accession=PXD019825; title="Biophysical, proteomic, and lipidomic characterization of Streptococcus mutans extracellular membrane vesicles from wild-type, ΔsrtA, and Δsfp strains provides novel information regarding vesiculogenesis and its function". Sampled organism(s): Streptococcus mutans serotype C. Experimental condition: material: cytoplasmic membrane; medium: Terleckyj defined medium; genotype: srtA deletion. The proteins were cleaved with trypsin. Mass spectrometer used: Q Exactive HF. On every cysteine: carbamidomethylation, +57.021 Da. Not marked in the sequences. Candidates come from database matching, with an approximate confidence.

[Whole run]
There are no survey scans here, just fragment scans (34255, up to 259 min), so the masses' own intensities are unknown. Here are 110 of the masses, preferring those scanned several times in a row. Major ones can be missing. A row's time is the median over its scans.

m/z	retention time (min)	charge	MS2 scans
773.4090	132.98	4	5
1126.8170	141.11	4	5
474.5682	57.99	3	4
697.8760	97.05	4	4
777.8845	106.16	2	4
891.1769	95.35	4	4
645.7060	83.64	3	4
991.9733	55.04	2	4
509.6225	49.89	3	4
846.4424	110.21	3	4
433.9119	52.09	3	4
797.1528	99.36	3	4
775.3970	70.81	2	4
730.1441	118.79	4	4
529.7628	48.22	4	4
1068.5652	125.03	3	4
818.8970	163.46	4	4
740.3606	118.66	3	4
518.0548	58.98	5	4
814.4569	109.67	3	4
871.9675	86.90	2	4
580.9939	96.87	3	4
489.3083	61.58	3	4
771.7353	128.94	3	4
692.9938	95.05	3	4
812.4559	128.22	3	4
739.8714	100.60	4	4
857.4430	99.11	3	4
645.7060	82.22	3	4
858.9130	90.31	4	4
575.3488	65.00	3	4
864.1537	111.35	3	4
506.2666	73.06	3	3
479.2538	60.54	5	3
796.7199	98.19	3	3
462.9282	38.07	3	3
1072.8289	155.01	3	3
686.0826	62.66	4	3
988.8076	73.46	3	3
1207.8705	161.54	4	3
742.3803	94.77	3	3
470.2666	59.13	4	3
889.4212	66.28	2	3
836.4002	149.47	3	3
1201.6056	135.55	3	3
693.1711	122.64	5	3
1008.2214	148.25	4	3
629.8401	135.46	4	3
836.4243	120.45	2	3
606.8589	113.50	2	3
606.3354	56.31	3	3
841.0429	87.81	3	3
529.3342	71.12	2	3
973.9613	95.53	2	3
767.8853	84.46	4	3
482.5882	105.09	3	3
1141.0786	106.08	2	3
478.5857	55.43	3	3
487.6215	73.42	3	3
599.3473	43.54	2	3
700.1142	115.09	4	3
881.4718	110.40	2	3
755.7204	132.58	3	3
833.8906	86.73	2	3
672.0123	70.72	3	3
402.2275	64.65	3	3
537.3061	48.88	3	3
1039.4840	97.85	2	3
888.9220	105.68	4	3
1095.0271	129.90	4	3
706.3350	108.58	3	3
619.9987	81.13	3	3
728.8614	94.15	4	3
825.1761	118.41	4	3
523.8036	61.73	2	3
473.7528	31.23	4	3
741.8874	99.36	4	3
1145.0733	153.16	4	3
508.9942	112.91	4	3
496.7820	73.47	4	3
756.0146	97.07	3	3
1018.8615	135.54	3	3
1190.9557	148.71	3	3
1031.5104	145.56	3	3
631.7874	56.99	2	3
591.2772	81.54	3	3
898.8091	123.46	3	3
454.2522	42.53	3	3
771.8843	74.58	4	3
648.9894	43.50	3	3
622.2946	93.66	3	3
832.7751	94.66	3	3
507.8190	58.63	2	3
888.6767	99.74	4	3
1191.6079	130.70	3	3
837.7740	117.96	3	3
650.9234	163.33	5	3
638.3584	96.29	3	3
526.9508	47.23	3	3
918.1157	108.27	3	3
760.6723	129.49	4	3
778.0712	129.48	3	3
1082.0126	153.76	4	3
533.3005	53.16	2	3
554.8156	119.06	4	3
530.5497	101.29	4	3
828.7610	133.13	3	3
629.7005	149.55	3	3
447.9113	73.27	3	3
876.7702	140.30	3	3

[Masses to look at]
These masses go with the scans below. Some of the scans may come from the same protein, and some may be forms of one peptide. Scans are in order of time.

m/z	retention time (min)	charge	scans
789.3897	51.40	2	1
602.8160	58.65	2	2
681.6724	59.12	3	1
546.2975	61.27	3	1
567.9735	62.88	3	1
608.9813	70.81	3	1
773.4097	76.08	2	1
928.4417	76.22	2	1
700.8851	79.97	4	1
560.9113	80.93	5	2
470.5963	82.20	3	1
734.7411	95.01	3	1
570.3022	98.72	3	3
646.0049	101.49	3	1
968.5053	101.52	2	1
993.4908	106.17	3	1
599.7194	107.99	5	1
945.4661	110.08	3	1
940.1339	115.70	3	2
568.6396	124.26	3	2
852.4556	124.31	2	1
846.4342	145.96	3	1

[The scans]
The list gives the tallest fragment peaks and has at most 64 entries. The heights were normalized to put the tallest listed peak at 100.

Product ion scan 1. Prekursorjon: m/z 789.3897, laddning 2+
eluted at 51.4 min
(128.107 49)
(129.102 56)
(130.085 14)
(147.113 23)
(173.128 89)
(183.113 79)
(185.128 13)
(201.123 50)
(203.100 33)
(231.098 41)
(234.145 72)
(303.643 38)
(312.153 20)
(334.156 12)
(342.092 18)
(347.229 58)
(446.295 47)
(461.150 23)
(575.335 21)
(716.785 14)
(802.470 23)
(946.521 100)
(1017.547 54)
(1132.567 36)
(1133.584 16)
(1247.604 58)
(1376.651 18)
Match: VTEDDAGSNLEVLSK at M+1
Est. probability: 99%
Source protein: Surfactin synthetase (bacA2, Q8DTJ7)
Matched peaks: 129.102 y1-18, 130.085 y1-17, 147.113 y1, 173.128 a2, 183.113 b2-18, 201.123 b2, 231.098 TE internal, 234.145 y2, 312.153 b3-18, 347.229 y3, 446.295 y4, 461.150 TEDD internal, 575.335 y5, 802.470 y7, 946.521 y9, 1017.547 y10, 1132.567 y11, 1247.604 y12, 1376.651 y13

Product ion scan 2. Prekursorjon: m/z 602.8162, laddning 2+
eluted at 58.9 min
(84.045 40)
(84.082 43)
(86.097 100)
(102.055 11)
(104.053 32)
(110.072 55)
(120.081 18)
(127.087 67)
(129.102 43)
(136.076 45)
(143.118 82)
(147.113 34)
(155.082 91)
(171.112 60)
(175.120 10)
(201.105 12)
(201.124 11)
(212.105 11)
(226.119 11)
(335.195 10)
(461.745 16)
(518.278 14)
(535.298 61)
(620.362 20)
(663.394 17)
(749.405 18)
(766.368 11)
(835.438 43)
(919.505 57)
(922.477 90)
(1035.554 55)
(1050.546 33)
Match: GPMGLEALTSTK
Est. probability: 99%
Source protein: Gamma-glutamyl phosphate reductase (proA, Q8DVM9)
Matched peaks: 84.045 imm. E-18, 84.082 imm. K-17, 86.097 imm. L/I, 102.055 imm. E, 104.053 imm. M, 127.087 a2, 129.102 y1-18, 147.113 y1, 155.082 b2, 335.195 y3, 620.362 y6, 749.405 y7, 919.505 y9, 1050.546 y10

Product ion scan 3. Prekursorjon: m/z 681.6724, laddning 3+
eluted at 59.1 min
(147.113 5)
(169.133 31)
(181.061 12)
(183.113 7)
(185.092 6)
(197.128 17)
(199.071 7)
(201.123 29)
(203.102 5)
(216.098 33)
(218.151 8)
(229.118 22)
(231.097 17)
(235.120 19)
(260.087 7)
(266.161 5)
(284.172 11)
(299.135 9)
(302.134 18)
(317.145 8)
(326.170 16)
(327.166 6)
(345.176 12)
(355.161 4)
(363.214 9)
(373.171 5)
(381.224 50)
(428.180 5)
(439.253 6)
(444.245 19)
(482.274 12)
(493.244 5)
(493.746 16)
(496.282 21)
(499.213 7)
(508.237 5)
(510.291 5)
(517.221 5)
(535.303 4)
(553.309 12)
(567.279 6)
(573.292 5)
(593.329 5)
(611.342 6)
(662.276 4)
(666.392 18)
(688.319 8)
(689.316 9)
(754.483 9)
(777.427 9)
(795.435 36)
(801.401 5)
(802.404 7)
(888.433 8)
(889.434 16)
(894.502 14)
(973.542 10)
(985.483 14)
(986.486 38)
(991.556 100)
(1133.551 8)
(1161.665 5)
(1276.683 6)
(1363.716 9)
Match: SQTEAYSN(deam)GIPVELATPHK
Est. probability: 98%
Source protein: MBL fold metallo-hydrolase (IGS65_006335, A0AAX1K0V8)
Matched peaks: 147.113 y1, 169.133 PV-28 internal, 197.128 PV internal, 199.071 b2-17, 201.123 VE-28 internal, 203.102 TE-28 internal, 216.098 b2, 229.118 VE internal, 231.097 TE internal, 235.120 PH internal, 260.087 SN(deam)G internal, 266.161 y2-18, 284.172 y2, 299.135 b3-18, 302.134 TEA internal, 317.145 b3, 326.170 PVE internal, 363.214 y3-18, 373.171 SN(deam)GI internal, 381.224 y3, 428.180 b4-18, 439.253 IPVE internal, 482.274 y4, 496.282 y9(2+), 499.213 b5-18, 510.291 PVELA internal, 517.221 b5, 535.303 y5-18, 553.309 y5, 611.342 PVELAT internal, 662.276 b6-18, 666.392 y6, 777.427 y7-18, 795.435 y7, 894.502 y8, 973.542 y9-18, 991.556 y9, 1161.665 y11, 1276.683 y12, 1363.716 y13

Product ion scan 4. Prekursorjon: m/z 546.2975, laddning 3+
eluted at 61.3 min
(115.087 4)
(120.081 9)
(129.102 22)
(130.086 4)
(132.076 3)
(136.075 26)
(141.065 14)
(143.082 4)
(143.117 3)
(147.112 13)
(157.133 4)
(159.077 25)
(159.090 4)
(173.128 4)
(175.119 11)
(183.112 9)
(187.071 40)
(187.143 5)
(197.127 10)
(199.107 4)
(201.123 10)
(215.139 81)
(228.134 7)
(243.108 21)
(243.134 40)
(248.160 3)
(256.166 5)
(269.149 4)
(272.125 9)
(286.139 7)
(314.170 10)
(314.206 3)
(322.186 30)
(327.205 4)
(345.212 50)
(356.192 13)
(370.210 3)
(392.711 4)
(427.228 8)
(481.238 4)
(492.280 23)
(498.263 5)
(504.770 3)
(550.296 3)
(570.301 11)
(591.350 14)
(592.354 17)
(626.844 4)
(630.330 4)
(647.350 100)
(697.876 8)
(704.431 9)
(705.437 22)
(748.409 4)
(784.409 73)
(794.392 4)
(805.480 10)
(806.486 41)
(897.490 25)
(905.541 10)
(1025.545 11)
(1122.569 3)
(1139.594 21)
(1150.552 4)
Match: LEAAINQIHPVEFR
Est. probability: 99%
Source protein: Gamma-glutamyl phosphate reductase (proA, Q8DVM9)
Matched peaks: 115.087 AA-28 internal, 120.081 imm. F, 143.082 AA internal, 175.119 y1, 197.127 PV internal, 215.139 a2, 228.134 IN internal, 243.108 NQ internal, 243.134 b2, 256.166 AAI internal, 272.125 EAA internal, 314.170 b3, 322.186 y2, 356.192 INQ internal, 370.210 AAIN internal, 392.711 y6(2+), 427.228 AINQ internal, 504.770 y8-17(2+), 550.296 y4, 570.301 y9(2+), 626.844 y10(2+), 630.330 y5-17, 647.350 y5, 697.876 y12(2+), 784.409 y6, 897.490 y7, 1025.545 y8, 1122.569 y9-17, 1139.594 y9
Probably mixed in: GEVTLVFPTK/2 at m/z 545.81, with 147.112 y1, 187.071 b2, 248.160 y2, 286.139 b3, 345.212 y3, 492.280 y4, 591.350 y5, 704.431 y6, 805.480 y7

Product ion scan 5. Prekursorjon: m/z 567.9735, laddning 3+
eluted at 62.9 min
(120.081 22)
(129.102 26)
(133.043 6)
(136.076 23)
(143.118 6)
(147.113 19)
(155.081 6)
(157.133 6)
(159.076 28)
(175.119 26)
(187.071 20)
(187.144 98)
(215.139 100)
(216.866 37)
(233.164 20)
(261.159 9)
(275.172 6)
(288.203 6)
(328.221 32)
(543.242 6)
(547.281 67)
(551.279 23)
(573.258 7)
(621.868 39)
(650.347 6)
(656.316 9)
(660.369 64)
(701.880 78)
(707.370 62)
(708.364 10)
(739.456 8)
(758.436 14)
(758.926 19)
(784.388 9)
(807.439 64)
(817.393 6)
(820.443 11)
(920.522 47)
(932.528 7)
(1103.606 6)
Match: DAICSNTALVNVIRR
Est. probability: 90%
Source protein: Gamma-glutamyl phosphate reductase (proA, Q8DVM9)
Matched peaks: 133.043 imm. C(cam), 159.076 a2, 175.119 y1, 187.071 b2, 621.868 y11(2+), 701.880 y12(2+), 739.456 y6-17

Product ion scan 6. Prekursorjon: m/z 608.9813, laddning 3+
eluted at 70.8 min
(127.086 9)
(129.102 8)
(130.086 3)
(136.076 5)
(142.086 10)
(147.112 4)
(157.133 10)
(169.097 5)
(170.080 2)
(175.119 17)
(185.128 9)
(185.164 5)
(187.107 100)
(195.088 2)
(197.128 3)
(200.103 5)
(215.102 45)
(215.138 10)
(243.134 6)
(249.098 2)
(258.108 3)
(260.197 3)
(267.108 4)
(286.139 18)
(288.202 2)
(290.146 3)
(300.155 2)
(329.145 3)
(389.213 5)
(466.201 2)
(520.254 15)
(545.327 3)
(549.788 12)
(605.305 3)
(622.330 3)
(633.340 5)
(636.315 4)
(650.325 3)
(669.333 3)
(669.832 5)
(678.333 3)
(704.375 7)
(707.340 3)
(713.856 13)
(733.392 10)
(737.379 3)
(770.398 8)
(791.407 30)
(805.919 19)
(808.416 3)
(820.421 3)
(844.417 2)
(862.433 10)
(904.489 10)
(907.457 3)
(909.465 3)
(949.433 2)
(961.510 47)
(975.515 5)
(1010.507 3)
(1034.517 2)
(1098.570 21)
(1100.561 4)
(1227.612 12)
Match: DVALAQEHGISAIMVDR
Est. probability: 99%
Source protein: Gamma-glutamyl phosphate reductase (proA, Q8DVM9)
Matched peaks: 157.133 AL-28 internal, 175.119 y1, 185.128 AL internal, 187.107 a2, 195.088 HG internal, 200.103 AQ internal, 215.102 b2, 249.098 EH-18 internal, 258.108 QE internal, 267.108 EH internal, 286.139 b3, 290.146 y2, 329.145 AQE internal, 389.213 y3, 466.201 AQEH internal, 520.254 y4, 549.788 y10(2+), 605.305 y11-18(2+), 633.340 y5, 669.333 y12-18(2+), 669.832 y12-17(2+), 678.333 y12(2+), 704.375 y6, 713.856 y13(2+), 770.398 y14(2+), 791.407 y7, 805.919 y15(2+), 904.489 y8, 961.510 y9, 1034.517 b10, 1098.570 y10, 1227.612 y11
Probably mixed in: LVSASTGAMTTALDQAYK/3 at m/z 609.98, with 147.112 y1, 737.379 y6, 808.416 y7, 909.465 y8, 1010.507 y9

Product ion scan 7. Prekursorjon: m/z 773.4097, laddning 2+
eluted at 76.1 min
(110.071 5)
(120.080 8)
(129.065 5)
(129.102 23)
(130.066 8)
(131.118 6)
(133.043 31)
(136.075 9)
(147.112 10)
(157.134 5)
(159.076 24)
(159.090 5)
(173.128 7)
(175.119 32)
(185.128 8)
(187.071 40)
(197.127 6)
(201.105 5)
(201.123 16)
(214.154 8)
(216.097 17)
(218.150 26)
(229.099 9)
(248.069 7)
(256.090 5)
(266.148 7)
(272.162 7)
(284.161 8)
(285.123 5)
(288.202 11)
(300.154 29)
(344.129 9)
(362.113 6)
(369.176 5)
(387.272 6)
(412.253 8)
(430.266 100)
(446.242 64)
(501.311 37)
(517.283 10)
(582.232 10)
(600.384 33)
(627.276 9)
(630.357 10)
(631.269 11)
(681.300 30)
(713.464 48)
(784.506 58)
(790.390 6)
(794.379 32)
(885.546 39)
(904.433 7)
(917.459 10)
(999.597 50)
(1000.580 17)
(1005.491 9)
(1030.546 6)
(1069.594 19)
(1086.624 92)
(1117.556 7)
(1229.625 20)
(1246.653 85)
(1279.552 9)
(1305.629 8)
Match: DAICSNTALVNVIR
Est. probability: 99%
Source protein: Gamma-glutamyl phosphate reductase (proA, Q8DVM9)
Matched peaks: 133.043 imm. C(cam), 157.134 AI-28 internal, 159.076 a2, 175.119 y1, 185.128 AI internal, 187.071 b2, 216.097 NT internal, 248.069 CS internal, 272.162 a3, 288.202 y2, 300.154 b3, 362.113 CSN internal, 387.272 y3, 501.311 y4, 600.384 y5, 713.464 y6, 784.506 y7, 885.546 y8, 999.597 y9, 1069.594 y10-17, 1086.624 y10, 1229.625 y11-17, 1246.653 y11

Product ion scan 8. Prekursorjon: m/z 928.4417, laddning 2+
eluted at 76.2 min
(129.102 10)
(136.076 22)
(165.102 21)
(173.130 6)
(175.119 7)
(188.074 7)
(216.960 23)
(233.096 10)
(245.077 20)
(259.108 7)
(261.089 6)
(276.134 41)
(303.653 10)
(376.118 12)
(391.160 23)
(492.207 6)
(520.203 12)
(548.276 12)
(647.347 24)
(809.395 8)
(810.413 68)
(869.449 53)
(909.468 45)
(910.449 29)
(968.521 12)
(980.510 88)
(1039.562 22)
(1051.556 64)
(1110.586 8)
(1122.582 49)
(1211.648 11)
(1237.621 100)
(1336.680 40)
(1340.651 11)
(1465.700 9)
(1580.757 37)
Match: FQDEVDAAAVYVNASTR
Est. probability: 99%
Source protein: Gamma-glutamyl phosphate reductase (proA, Q8DVM9)
Matched peaks: 136.076 imm. Y, 175.119 y1, 245.077 DE internal, 259.108 b2-17, 276.134 b2, 391.160 b3, 492.207 a4, 520.203 b4, 548.276 y5, 647.347 y6, 810.413 y7, 909.468 y8, 980.510 y9, 1051.556 y10, 1122.582 y11, 1237.621 y12, 1336.680 y13, 1465.700 y14, 1580.757 y15
Probably mixed in: TDDNAETAAVPSYSFIR/2 at m/z 928.94, with 869.449 y7, 968.521 y8, 1039.562 y9, 1110.586 y10, 1211.648 y11

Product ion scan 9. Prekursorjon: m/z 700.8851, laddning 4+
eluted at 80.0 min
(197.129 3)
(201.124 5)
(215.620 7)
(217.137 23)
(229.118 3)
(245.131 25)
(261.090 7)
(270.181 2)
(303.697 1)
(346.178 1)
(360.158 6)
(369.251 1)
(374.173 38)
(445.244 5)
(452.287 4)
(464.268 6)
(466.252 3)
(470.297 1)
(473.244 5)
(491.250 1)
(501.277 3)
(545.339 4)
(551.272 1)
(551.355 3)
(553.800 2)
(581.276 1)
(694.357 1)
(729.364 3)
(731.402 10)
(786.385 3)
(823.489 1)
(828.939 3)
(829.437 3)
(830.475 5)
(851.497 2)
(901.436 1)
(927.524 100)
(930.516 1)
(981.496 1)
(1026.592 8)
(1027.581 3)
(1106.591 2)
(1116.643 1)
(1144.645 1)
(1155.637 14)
Match: RLVLTHMPPVPPAGIDPDNHLEILR
Est. probability: 60%
Source protein: MBL fold metallo-hydrolase (IGS65_006335, A0AAX1K0V8), if the peptide is right
Matched peaks: 553.800 y9(2+), 694.357 y19(3+), 823.489 a7, 828.939 y15(2+), 829.437 y15(2+) 13C, 851.497 b7, 930.516 b8-18, 1027.581 b9-18, 1106.591 y9, 1144.645 b10

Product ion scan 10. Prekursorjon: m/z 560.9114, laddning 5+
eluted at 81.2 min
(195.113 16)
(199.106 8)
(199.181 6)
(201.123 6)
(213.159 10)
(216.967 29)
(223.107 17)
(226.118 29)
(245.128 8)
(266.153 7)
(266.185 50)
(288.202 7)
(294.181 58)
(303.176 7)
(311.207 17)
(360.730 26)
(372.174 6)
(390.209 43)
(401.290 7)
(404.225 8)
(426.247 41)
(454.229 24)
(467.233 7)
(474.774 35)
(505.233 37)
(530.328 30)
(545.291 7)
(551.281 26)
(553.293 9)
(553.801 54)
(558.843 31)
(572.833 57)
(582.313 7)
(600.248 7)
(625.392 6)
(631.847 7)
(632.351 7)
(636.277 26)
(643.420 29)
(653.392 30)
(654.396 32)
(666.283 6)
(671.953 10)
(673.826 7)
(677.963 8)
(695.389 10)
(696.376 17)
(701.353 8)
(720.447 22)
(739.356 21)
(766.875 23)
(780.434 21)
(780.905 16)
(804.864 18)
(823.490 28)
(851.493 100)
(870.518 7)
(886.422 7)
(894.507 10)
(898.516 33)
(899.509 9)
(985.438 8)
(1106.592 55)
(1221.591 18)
Match: RLVLTHMPPVPPAGIDPDNHLEILR
Est. probability: 90%
Source protein: MBL fold metallo-hydrolase (IGS65_006335, A0AAX1K0V8)
Matched peaks: 226.118 PAG internal, 288.202 y2, 294.181 PPV internal, 360.730 b6(2+), 401.290 y3, 426.247 b7(2+), 454.229 PAGID internal, 474.774 b8(2+), 530.328 y4, 545.291 y9-17(2+), 551.281 PPAGID internal, 553.801 y9(2+), 572.833 b10(2+), 625.392 y5-18, 643.420 y5, 696.376 y12(2+), 720.447 b6, 823.490 a7, 851.493 b7, 894.507 y7, 1106.592 y9

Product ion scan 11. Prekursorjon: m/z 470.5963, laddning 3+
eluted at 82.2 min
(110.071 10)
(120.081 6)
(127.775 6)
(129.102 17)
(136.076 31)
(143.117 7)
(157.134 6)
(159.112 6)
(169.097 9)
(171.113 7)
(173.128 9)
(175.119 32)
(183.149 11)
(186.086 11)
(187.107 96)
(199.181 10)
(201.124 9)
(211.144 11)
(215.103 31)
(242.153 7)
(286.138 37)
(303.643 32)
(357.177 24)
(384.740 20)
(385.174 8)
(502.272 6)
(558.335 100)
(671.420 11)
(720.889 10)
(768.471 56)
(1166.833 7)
Match: DVAALGDPIGQVVR
Est. probability: 99%
Source protein: Gamma-glutamyl phosphate reductase (proA, Q8DVM9)
Matched peaks: 143.117 VA-28 internal, 171.113 VA internal, 175.119 y1, 183.149 PI-28 internal, 186.086 GQ internal, 187.107 a2, 211.144 PI internal, 215.103 b2, 286.138 b3, 357.177 b4, 384.740 y7(2+), 558.335 y5, 671.420 y6, 768.471 y7

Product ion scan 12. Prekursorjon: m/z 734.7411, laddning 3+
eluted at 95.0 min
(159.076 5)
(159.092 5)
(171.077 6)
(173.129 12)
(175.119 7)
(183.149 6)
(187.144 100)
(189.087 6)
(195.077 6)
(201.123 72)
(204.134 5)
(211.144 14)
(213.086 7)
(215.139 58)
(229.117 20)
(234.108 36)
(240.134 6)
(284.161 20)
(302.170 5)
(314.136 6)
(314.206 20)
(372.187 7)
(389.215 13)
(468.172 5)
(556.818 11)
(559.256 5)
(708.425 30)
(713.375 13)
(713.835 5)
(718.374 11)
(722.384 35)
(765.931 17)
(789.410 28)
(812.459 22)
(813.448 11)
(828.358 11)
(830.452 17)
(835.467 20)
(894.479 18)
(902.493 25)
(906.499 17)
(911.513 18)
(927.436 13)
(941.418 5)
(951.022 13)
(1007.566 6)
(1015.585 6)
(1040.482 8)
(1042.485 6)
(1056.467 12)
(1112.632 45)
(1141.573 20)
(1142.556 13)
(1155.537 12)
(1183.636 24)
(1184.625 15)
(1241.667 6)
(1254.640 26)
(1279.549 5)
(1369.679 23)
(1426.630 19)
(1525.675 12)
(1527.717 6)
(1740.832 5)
Match: KGEVGELVVTGGGLAIGYLNQK
Est. probability: 90%
Source protein: Surfactin synthetase (bacA2, Q8DTJ7)
Matched peaks: 372.187 y3-17, 389.215 y3, 713.375 b7, 722.384 y6, 812.459 b8, 835.467 y7, 894.479 b9-17, 906.499 y8, 911.513 b9, 1183.636 b13

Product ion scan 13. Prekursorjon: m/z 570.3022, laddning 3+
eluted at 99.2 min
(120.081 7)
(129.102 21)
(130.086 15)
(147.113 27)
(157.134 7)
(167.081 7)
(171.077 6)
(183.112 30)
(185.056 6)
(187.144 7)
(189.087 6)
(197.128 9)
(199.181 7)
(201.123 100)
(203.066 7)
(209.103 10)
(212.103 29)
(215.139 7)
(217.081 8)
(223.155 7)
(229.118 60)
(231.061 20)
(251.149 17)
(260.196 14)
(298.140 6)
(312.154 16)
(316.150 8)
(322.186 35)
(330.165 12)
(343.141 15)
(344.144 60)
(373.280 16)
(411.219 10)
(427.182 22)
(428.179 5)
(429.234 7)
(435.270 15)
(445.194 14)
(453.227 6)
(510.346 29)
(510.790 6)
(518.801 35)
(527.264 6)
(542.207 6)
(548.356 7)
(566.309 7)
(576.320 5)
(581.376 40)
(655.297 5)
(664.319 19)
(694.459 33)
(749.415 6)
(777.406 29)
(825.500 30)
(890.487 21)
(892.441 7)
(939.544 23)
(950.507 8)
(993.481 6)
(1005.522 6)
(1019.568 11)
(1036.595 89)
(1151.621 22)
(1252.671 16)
Match: IDDQRYLNGNFLIK
Est. probability: 85%
Source protein: Probable bifunctional oligoribonuclease and PAP phosphatase NrnA (nrnA, Q8DTN6)
Matched peaks: 120.081 imm. F, 129.102 y1-18, 130.086 y1-17, 147.113 y1, 187.144 y3(2+), 201.123 a2, 229.118 b2, 260.196 y2, 316.150 a3, 344.144 b3, 373.280 y3

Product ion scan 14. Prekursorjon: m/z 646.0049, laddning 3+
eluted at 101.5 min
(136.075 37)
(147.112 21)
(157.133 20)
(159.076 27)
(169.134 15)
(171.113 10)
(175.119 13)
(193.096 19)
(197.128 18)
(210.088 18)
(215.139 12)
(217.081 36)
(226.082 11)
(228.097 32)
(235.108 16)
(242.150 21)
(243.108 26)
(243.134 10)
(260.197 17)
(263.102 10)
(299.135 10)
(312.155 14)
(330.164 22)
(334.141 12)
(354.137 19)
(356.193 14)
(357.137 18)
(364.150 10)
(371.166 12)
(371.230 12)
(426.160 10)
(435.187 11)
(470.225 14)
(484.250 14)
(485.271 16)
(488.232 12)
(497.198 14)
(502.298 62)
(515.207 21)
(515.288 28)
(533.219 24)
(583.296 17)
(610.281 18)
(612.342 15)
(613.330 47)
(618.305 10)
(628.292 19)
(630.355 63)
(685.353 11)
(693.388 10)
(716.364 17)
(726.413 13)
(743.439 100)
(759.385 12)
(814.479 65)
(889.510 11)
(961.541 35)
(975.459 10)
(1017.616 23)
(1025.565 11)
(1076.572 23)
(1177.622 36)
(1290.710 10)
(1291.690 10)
Match: ASSASEIITDFALQNQLK
Est. probability: 99%
Source protein: Probable bifunctional oligoribonuclease and PAP phosphatase NrnA (nrnA, Q8DTN6)
Matched peaks: 147.112 y1, 159.076 b2, 197.128 IT-18 internal, 215.139 IT internal, 217.081 SE internal, 228.097 b3-18, 235.108 DF-28 internal, 242.150 LQ internal, 243.108 QN internal, 243.134 EI internal, 260.197 y2, 263.102 DF internal, 299.135 b4-18, 312.155 SEI-18 internal, 330.164 SEI internal, 334.141 DFA internal, 356.193 LQN internal, 364.150 TDF internal, 371.166 QNQ internal, 371.230 y3-17, 435.187 TDFA internal, 484.250 LQNQ internal, 485.271 y4-17, 502.298 y4, 515.207 b6-18, 533.219 b6, 613.330 y5-17, 628.292 b7-18, 630.355 y5, 693.388 y12-18(2+), 726.413 y6-17, 743.439 y6, 759.385 b8, 814.479 y7, 961.541 y8, 975.459 b10, 1076.572 y9, 1177.622 y10, 1290.710 y11

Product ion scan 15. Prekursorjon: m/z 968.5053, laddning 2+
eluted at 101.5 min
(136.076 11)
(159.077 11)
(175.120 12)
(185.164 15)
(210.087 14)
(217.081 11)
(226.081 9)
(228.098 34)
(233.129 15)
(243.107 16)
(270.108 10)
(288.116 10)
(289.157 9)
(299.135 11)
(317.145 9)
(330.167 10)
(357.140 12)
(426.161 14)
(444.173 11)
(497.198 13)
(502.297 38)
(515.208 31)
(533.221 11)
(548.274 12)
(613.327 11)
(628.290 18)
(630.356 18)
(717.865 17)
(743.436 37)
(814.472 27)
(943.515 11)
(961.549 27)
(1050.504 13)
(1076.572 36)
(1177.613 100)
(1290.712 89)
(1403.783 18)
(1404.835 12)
The same neutral mass as scan 14, in a different charge state and at about the same time. Shared peaks include that scan's y4, y5, y6, y7, y8, y9, y10 and y11.
Match: ASSASEIITDFALQNQLK
Est. probability: 99%
Source protein: Probable bifunctional oligoribonuclease and PAP phosphatase NrnA (nrnA, Q8DTN6)
Matched peaks: 159.077 b2, 217.081 SE internal, 228.098 b3-18, 243.107 QN internal, 299.135 b4-18, 317.145 b4, 330.167 SEI internal, 502.297 y4, 515.208 b6-18, 533.221 b6, 613.327 y5-17, 628.290 b7-18, 630.356 y5, 743.436 y6, 814.472 y7, 961.549 y8, 1076.572 y9, 1177.613 y10, 1290.712 y11, 1403.783 y12

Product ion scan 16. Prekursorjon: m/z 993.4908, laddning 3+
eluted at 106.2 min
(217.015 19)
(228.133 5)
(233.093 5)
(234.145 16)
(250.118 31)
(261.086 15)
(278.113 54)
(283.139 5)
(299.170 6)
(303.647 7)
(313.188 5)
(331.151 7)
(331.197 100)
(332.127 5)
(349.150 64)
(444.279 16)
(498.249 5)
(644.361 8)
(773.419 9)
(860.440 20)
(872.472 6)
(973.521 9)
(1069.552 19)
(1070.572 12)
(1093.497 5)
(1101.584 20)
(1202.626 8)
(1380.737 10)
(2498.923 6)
Match: not identified

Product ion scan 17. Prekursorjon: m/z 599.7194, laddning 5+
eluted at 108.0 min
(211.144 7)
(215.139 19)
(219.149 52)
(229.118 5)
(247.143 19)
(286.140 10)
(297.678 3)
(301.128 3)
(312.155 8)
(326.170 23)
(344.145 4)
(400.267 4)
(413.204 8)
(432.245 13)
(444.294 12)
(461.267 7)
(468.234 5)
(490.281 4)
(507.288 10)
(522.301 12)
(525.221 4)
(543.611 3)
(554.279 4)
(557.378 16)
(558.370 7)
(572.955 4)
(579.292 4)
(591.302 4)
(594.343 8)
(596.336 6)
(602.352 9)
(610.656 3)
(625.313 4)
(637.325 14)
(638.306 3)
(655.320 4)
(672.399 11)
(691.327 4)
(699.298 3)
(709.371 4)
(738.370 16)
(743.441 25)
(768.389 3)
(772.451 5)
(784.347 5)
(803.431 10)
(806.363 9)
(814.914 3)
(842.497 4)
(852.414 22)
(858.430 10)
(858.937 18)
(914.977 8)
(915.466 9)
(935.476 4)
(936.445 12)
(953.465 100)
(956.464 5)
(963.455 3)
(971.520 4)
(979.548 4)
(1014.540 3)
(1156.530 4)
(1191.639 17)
Match: EISPLDLDAVIISHYHPDHVADLGVLR
Est. probability: 90%
Source protein: MBL fold metallo-hydrolase (IGS65_006335, A0AAX1K0V8)
Matched peaks: 215.139 a2, 286.140 DAV internal, 312.155 b3-18, 326.170 PLD internal, 344.145 DLD internal, 413.204 SPLD internal, 444.294 y4, 490.281 y9(2+), 522.301 b5-18, 525.221 SHYH internal, 543.611 y14(3+), 554.279 PLDLD internal, 557.378 y5, 596.336 y11(2+), 625.313 PLDLDA internal, 637.325 b6-18, 655.320 b6, 672.399 y6, 743.441 y7, 814.914 y14(2+), 842.497 y8, 858.430 y15(2+), 858.937 y15(2+) 13C, 914.977 y16(2+), 936.445 b9-18, 971.520 y17(2+), 979.548 y9, 1191.639 y11

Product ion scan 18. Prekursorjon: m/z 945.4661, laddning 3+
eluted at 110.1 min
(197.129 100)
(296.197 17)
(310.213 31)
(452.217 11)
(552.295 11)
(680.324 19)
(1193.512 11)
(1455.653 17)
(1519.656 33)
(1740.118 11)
Match: VPVIETGVGNVHIYVDEFADLDM(ox)ASK
Est. probability: 60%
Source protein: Gamma-glutamyl phosphate reductase (proA, Q8DVM9), if the peptide is right
Matched peaks: 197.129 b2, 296.197 b3, 310.213 PVI internal, 452.217 y4, 680.324 y6, 1455.653 y13-64, 1519.656 y13

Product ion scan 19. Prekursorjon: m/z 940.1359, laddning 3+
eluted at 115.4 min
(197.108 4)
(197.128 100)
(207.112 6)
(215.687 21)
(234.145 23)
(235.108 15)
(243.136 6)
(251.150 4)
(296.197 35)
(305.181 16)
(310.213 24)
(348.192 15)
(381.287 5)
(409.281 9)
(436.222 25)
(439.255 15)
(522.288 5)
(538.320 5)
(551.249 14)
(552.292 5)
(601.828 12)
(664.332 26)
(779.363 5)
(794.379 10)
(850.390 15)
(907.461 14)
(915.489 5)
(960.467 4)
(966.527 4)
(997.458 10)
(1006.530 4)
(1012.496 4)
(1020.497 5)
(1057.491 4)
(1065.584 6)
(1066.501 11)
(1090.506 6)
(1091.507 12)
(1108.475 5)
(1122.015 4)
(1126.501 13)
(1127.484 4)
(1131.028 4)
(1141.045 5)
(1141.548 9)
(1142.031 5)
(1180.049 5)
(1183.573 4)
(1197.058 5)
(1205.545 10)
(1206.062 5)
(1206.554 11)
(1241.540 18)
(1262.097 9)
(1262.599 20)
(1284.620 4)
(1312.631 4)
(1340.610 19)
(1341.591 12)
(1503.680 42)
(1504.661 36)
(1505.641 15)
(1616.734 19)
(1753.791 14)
Match: VPVIETGVGNVHIYVDEFADLDMASK
Est. probability: 99%
Source protein: Gamma-glutamyl phosphate reductase (proA, Q8DVM9)
Matched peaks: 197.128 b2, 234.145 y2, 243.136 IE internal, 251.150 HI internal, 296.197 b3, 305.181 y3, 310.213 PVI internal, 381.287 a4, 409.281 b4, 436.222 y4, 439.255 PVIE internal, 538.320 b5, 551.249 y5, 601.828 b12(2+), 664.332 y6, 779.363 y7, 850.390 y8, 966.527 b10, 997.458 y9, 1065.584 b11, 1090.506 y20(2+), 1126.501 y10, 1141.045 y21(2+), 1141.548 y21(2+) 13C, 1183.573 b22-17(2+), 1197.058 y22-17(2+), 1205.545 y22(2+), 1241.540 y11, 1262.097 y23(2+), 1262.599 y23(2+) 13C, 1284.620 b24-17(2+), 1340.610 y12, 1503.680 y13, 1616.734 y14, 1753.791 y15

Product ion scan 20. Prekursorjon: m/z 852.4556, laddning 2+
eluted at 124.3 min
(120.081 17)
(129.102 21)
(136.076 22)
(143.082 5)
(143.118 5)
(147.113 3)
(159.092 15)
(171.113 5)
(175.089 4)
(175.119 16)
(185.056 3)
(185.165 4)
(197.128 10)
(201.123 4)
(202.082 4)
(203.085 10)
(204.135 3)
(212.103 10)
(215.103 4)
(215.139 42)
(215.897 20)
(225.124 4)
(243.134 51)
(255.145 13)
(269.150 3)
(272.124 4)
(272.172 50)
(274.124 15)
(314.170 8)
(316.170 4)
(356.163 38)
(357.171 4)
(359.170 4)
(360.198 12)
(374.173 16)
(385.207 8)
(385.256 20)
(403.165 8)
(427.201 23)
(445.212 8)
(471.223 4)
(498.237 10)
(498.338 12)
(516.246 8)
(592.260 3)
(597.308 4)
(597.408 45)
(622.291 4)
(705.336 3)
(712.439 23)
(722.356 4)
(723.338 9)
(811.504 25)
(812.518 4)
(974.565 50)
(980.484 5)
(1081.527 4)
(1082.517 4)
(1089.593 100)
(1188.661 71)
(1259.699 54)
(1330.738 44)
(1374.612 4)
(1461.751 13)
Match: ELMAAVDYVDVLIPR
Est. probability: 99%
Source protein: Gamma-glutamyl phosphate reductase (proA, Q8DVM9)
Matched peaks: 136.076 imm. Y, 143.082 AA internal, 143.118 AV-28 internal, 171.113 AV internal, 175.089 MA-28 internal, 175.119 y1, 203.085 MA internal, 215.103 VD internal, 215.139 a2, 225.124 b2-18, 243.134 b2, 255.145 y2-17, 272.172 y2, 274.124 MAA internal, 314.170 VDV internal, 316.170 LMA internal, 356.163 b3-18, 374.173 b3, 385.256 y3, 427.201 b4-18, 445.212 b4, 498.237 b5-18, 498.338 y4, 516.246 b5, 597.308 b6-18, 597.408 y5, 712.439 y6, 811.504 y7, 974.565 y8, 1089.593 y9, 1188.661 y10, 1259.699 y11, 1330.738 y12

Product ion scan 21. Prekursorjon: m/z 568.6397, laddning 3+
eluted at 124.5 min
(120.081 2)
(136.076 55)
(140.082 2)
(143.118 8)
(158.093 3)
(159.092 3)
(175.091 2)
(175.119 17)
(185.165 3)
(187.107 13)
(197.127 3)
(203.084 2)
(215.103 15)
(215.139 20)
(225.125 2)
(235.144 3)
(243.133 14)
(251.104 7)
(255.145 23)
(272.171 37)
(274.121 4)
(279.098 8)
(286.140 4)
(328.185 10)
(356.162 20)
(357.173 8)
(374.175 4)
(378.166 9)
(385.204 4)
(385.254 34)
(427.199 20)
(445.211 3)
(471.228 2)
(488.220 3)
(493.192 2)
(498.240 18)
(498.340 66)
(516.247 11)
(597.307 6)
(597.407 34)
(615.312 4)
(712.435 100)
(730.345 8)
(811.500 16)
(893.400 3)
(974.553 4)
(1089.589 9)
Same neutral mass as scan 20, in a different charge state and at about the same time. Recurring here: scan 20's y2, y3, y4, y5, y6, y7, y8 and y9.
Match: ELMAAVDYVDVLIPR
Est. probability: 99%
Source protein: Gamma-glutamyl phosphate reductase (proA, Q8DVM9)
Matched peaks: 136.076 imm. Y, 158.093 y1-17, 175.091 MA-28 internal, 175.119 y1, 187.107 VD-28 internal, 203.084 MA internal, 215.103 VD internal, 215.139 a2, 225.125 b2-18, 243.133 b2, 251.104 DY-28 internal, 255.145 y2-17, 272.171 y2, 274.121 MAA internal, 279.098 DY internal, 286.140 AVD internal, 328.185 DVL internal, 356.162 b3-18, 357.173 AAVD internal, 374.175 b3, 378.166 VDY internal, 385.254 y3, 427.199 b4-18, 445.211 b4, 493.192 DYVD internal, 498.240 b5-18, 498.340 y4, 516.247 b5, 597.307 b6-18, 597.407 y5, 615.312 b6, 712.435 y6, 730.345 b7, 811.500 y7, 893.400 b8, 974.553 y8, 1089.589 y9

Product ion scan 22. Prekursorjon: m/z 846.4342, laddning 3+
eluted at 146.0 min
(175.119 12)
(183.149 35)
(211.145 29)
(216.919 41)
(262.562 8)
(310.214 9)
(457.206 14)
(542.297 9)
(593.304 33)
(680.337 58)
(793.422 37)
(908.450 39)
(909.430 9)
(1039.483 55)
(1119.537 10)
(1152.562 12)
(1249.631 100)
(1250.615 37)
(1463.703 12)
Match: AGTSYPVIWVDVPLMDISSSMIR
Est. probability: 90%
Source protein: Probable nicotinate-nucleotide adenylyltransferase (nadD, Q8DSI6)
Matched peaks: 175.119 y1, 183.149 PL-28 internal, 211.145 PL internal, 310.214 PVI internal, 457.206 PLMD internal, 593.304 y5, 680.337 y6, 793.422 y7, 908.450 y8, 1039.483 y9, 1152.562 y10, 1249.631 y11, 1463.703 y13

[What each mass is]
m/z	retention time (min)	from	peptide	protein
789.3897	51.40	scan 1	VTEDDAGSNLEVLSK at M+1	bacA2
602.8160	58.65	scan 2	GPMGLEALTSTK	proA
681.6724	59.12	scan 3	SQTEAYSN(deam)GIPVELATPHK	MBL fold metallo-hydrolase (A0AAX1K0V8)
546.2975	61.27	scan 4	LEAAINQIHPVEFR	proA
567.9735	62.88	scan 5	DAICSNTALVNVIRR	proA
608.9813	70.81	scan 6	DVALAQEHGISAIMVDR	proA
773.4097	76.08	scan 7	DAICSNTALVNVIR	proA
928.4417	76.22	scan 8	FQDEVDAAAVYVNASTR	proA
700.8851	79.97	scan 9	RLVLTHMPPVPPAGIDPDNHLEILR (uncertain)	MBL fold metallo-hydrolase (A0AAX1K0V8), if the peptide is right
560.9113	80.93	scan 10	RLVLTHMPPVPPAGIDPDNHLEILR	MBL fold metallo-hydrolase (A0AAX1K0V8)
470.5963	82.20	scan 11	DVAALGDPIGQVVR	proA
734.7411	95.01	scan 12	KGEVGELVVTGGGLAIGYLNQK	bacA2
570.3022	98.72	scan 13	IDDQRYLNGNFLIK	nrnA
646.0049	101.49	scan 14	ASSASEIITDFALQNQLK	nrnA
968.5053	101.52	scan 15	ASSASEIITDFALQNQLK	nrnA
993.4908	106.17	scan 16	unassigned	-
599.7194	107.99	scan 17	EISPLDLDAVIISHYHPDHVADLGVLR	MBL fold metallo-hydrolase (A0AAX1K0V8)
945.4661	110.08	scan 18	VPVIETGVGNVHIYVDEFADLDM(ox)ASK (uncertain)	proA, if the peptide is right
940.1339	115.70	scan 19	VPVIETGVGNVHIYVDEFADLDMASK	proA
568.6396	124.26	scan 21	ELMAAVDYVDVLIPR	proA
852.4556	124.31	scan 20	ELMAAVDYVDVLIPR	proA
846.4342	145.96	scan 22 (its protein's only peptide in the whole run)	AGTSYPVIWVDVPLMDISSSMIR	nadD (rests on one peptide)

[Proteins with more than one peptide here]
- Scans 1 and 12: 2 peptides of Surfactin synthetase (bacA2, Q8DTJ7). These scans cover residues 350-371 and 591-605 of its 1628 residues.
- Scans 2, 4, 5, 6, 7, 8, 11, 19, 20 and 21: 9 peptides of Gamma-glutamyl phosphate reductase (proA, Q8DVM9). These scans cover residues 51-67, 84-97, 149-163, 188-202, 217-242, 275-288, 354-370 and 394-405 of its 416 residues. Scan 18 may belong here too.
- Scans 3, 10 and 17: 3 peptides of MBL fold metallo-hydrolase (IGS65_006335, A0AAX1K0V8). These scans cover residues 47-73 and 208-251 of its 258 residues. Scan 9 may belong here too.
- Scans 13, 14 and 15: 2 peptides of Probable bifunctional oligoribonuclease and PAP phosphatase NrnA (nrnA, Q8DTN6). These scans cover residues 89-102 and 122-139 of its 310 residues.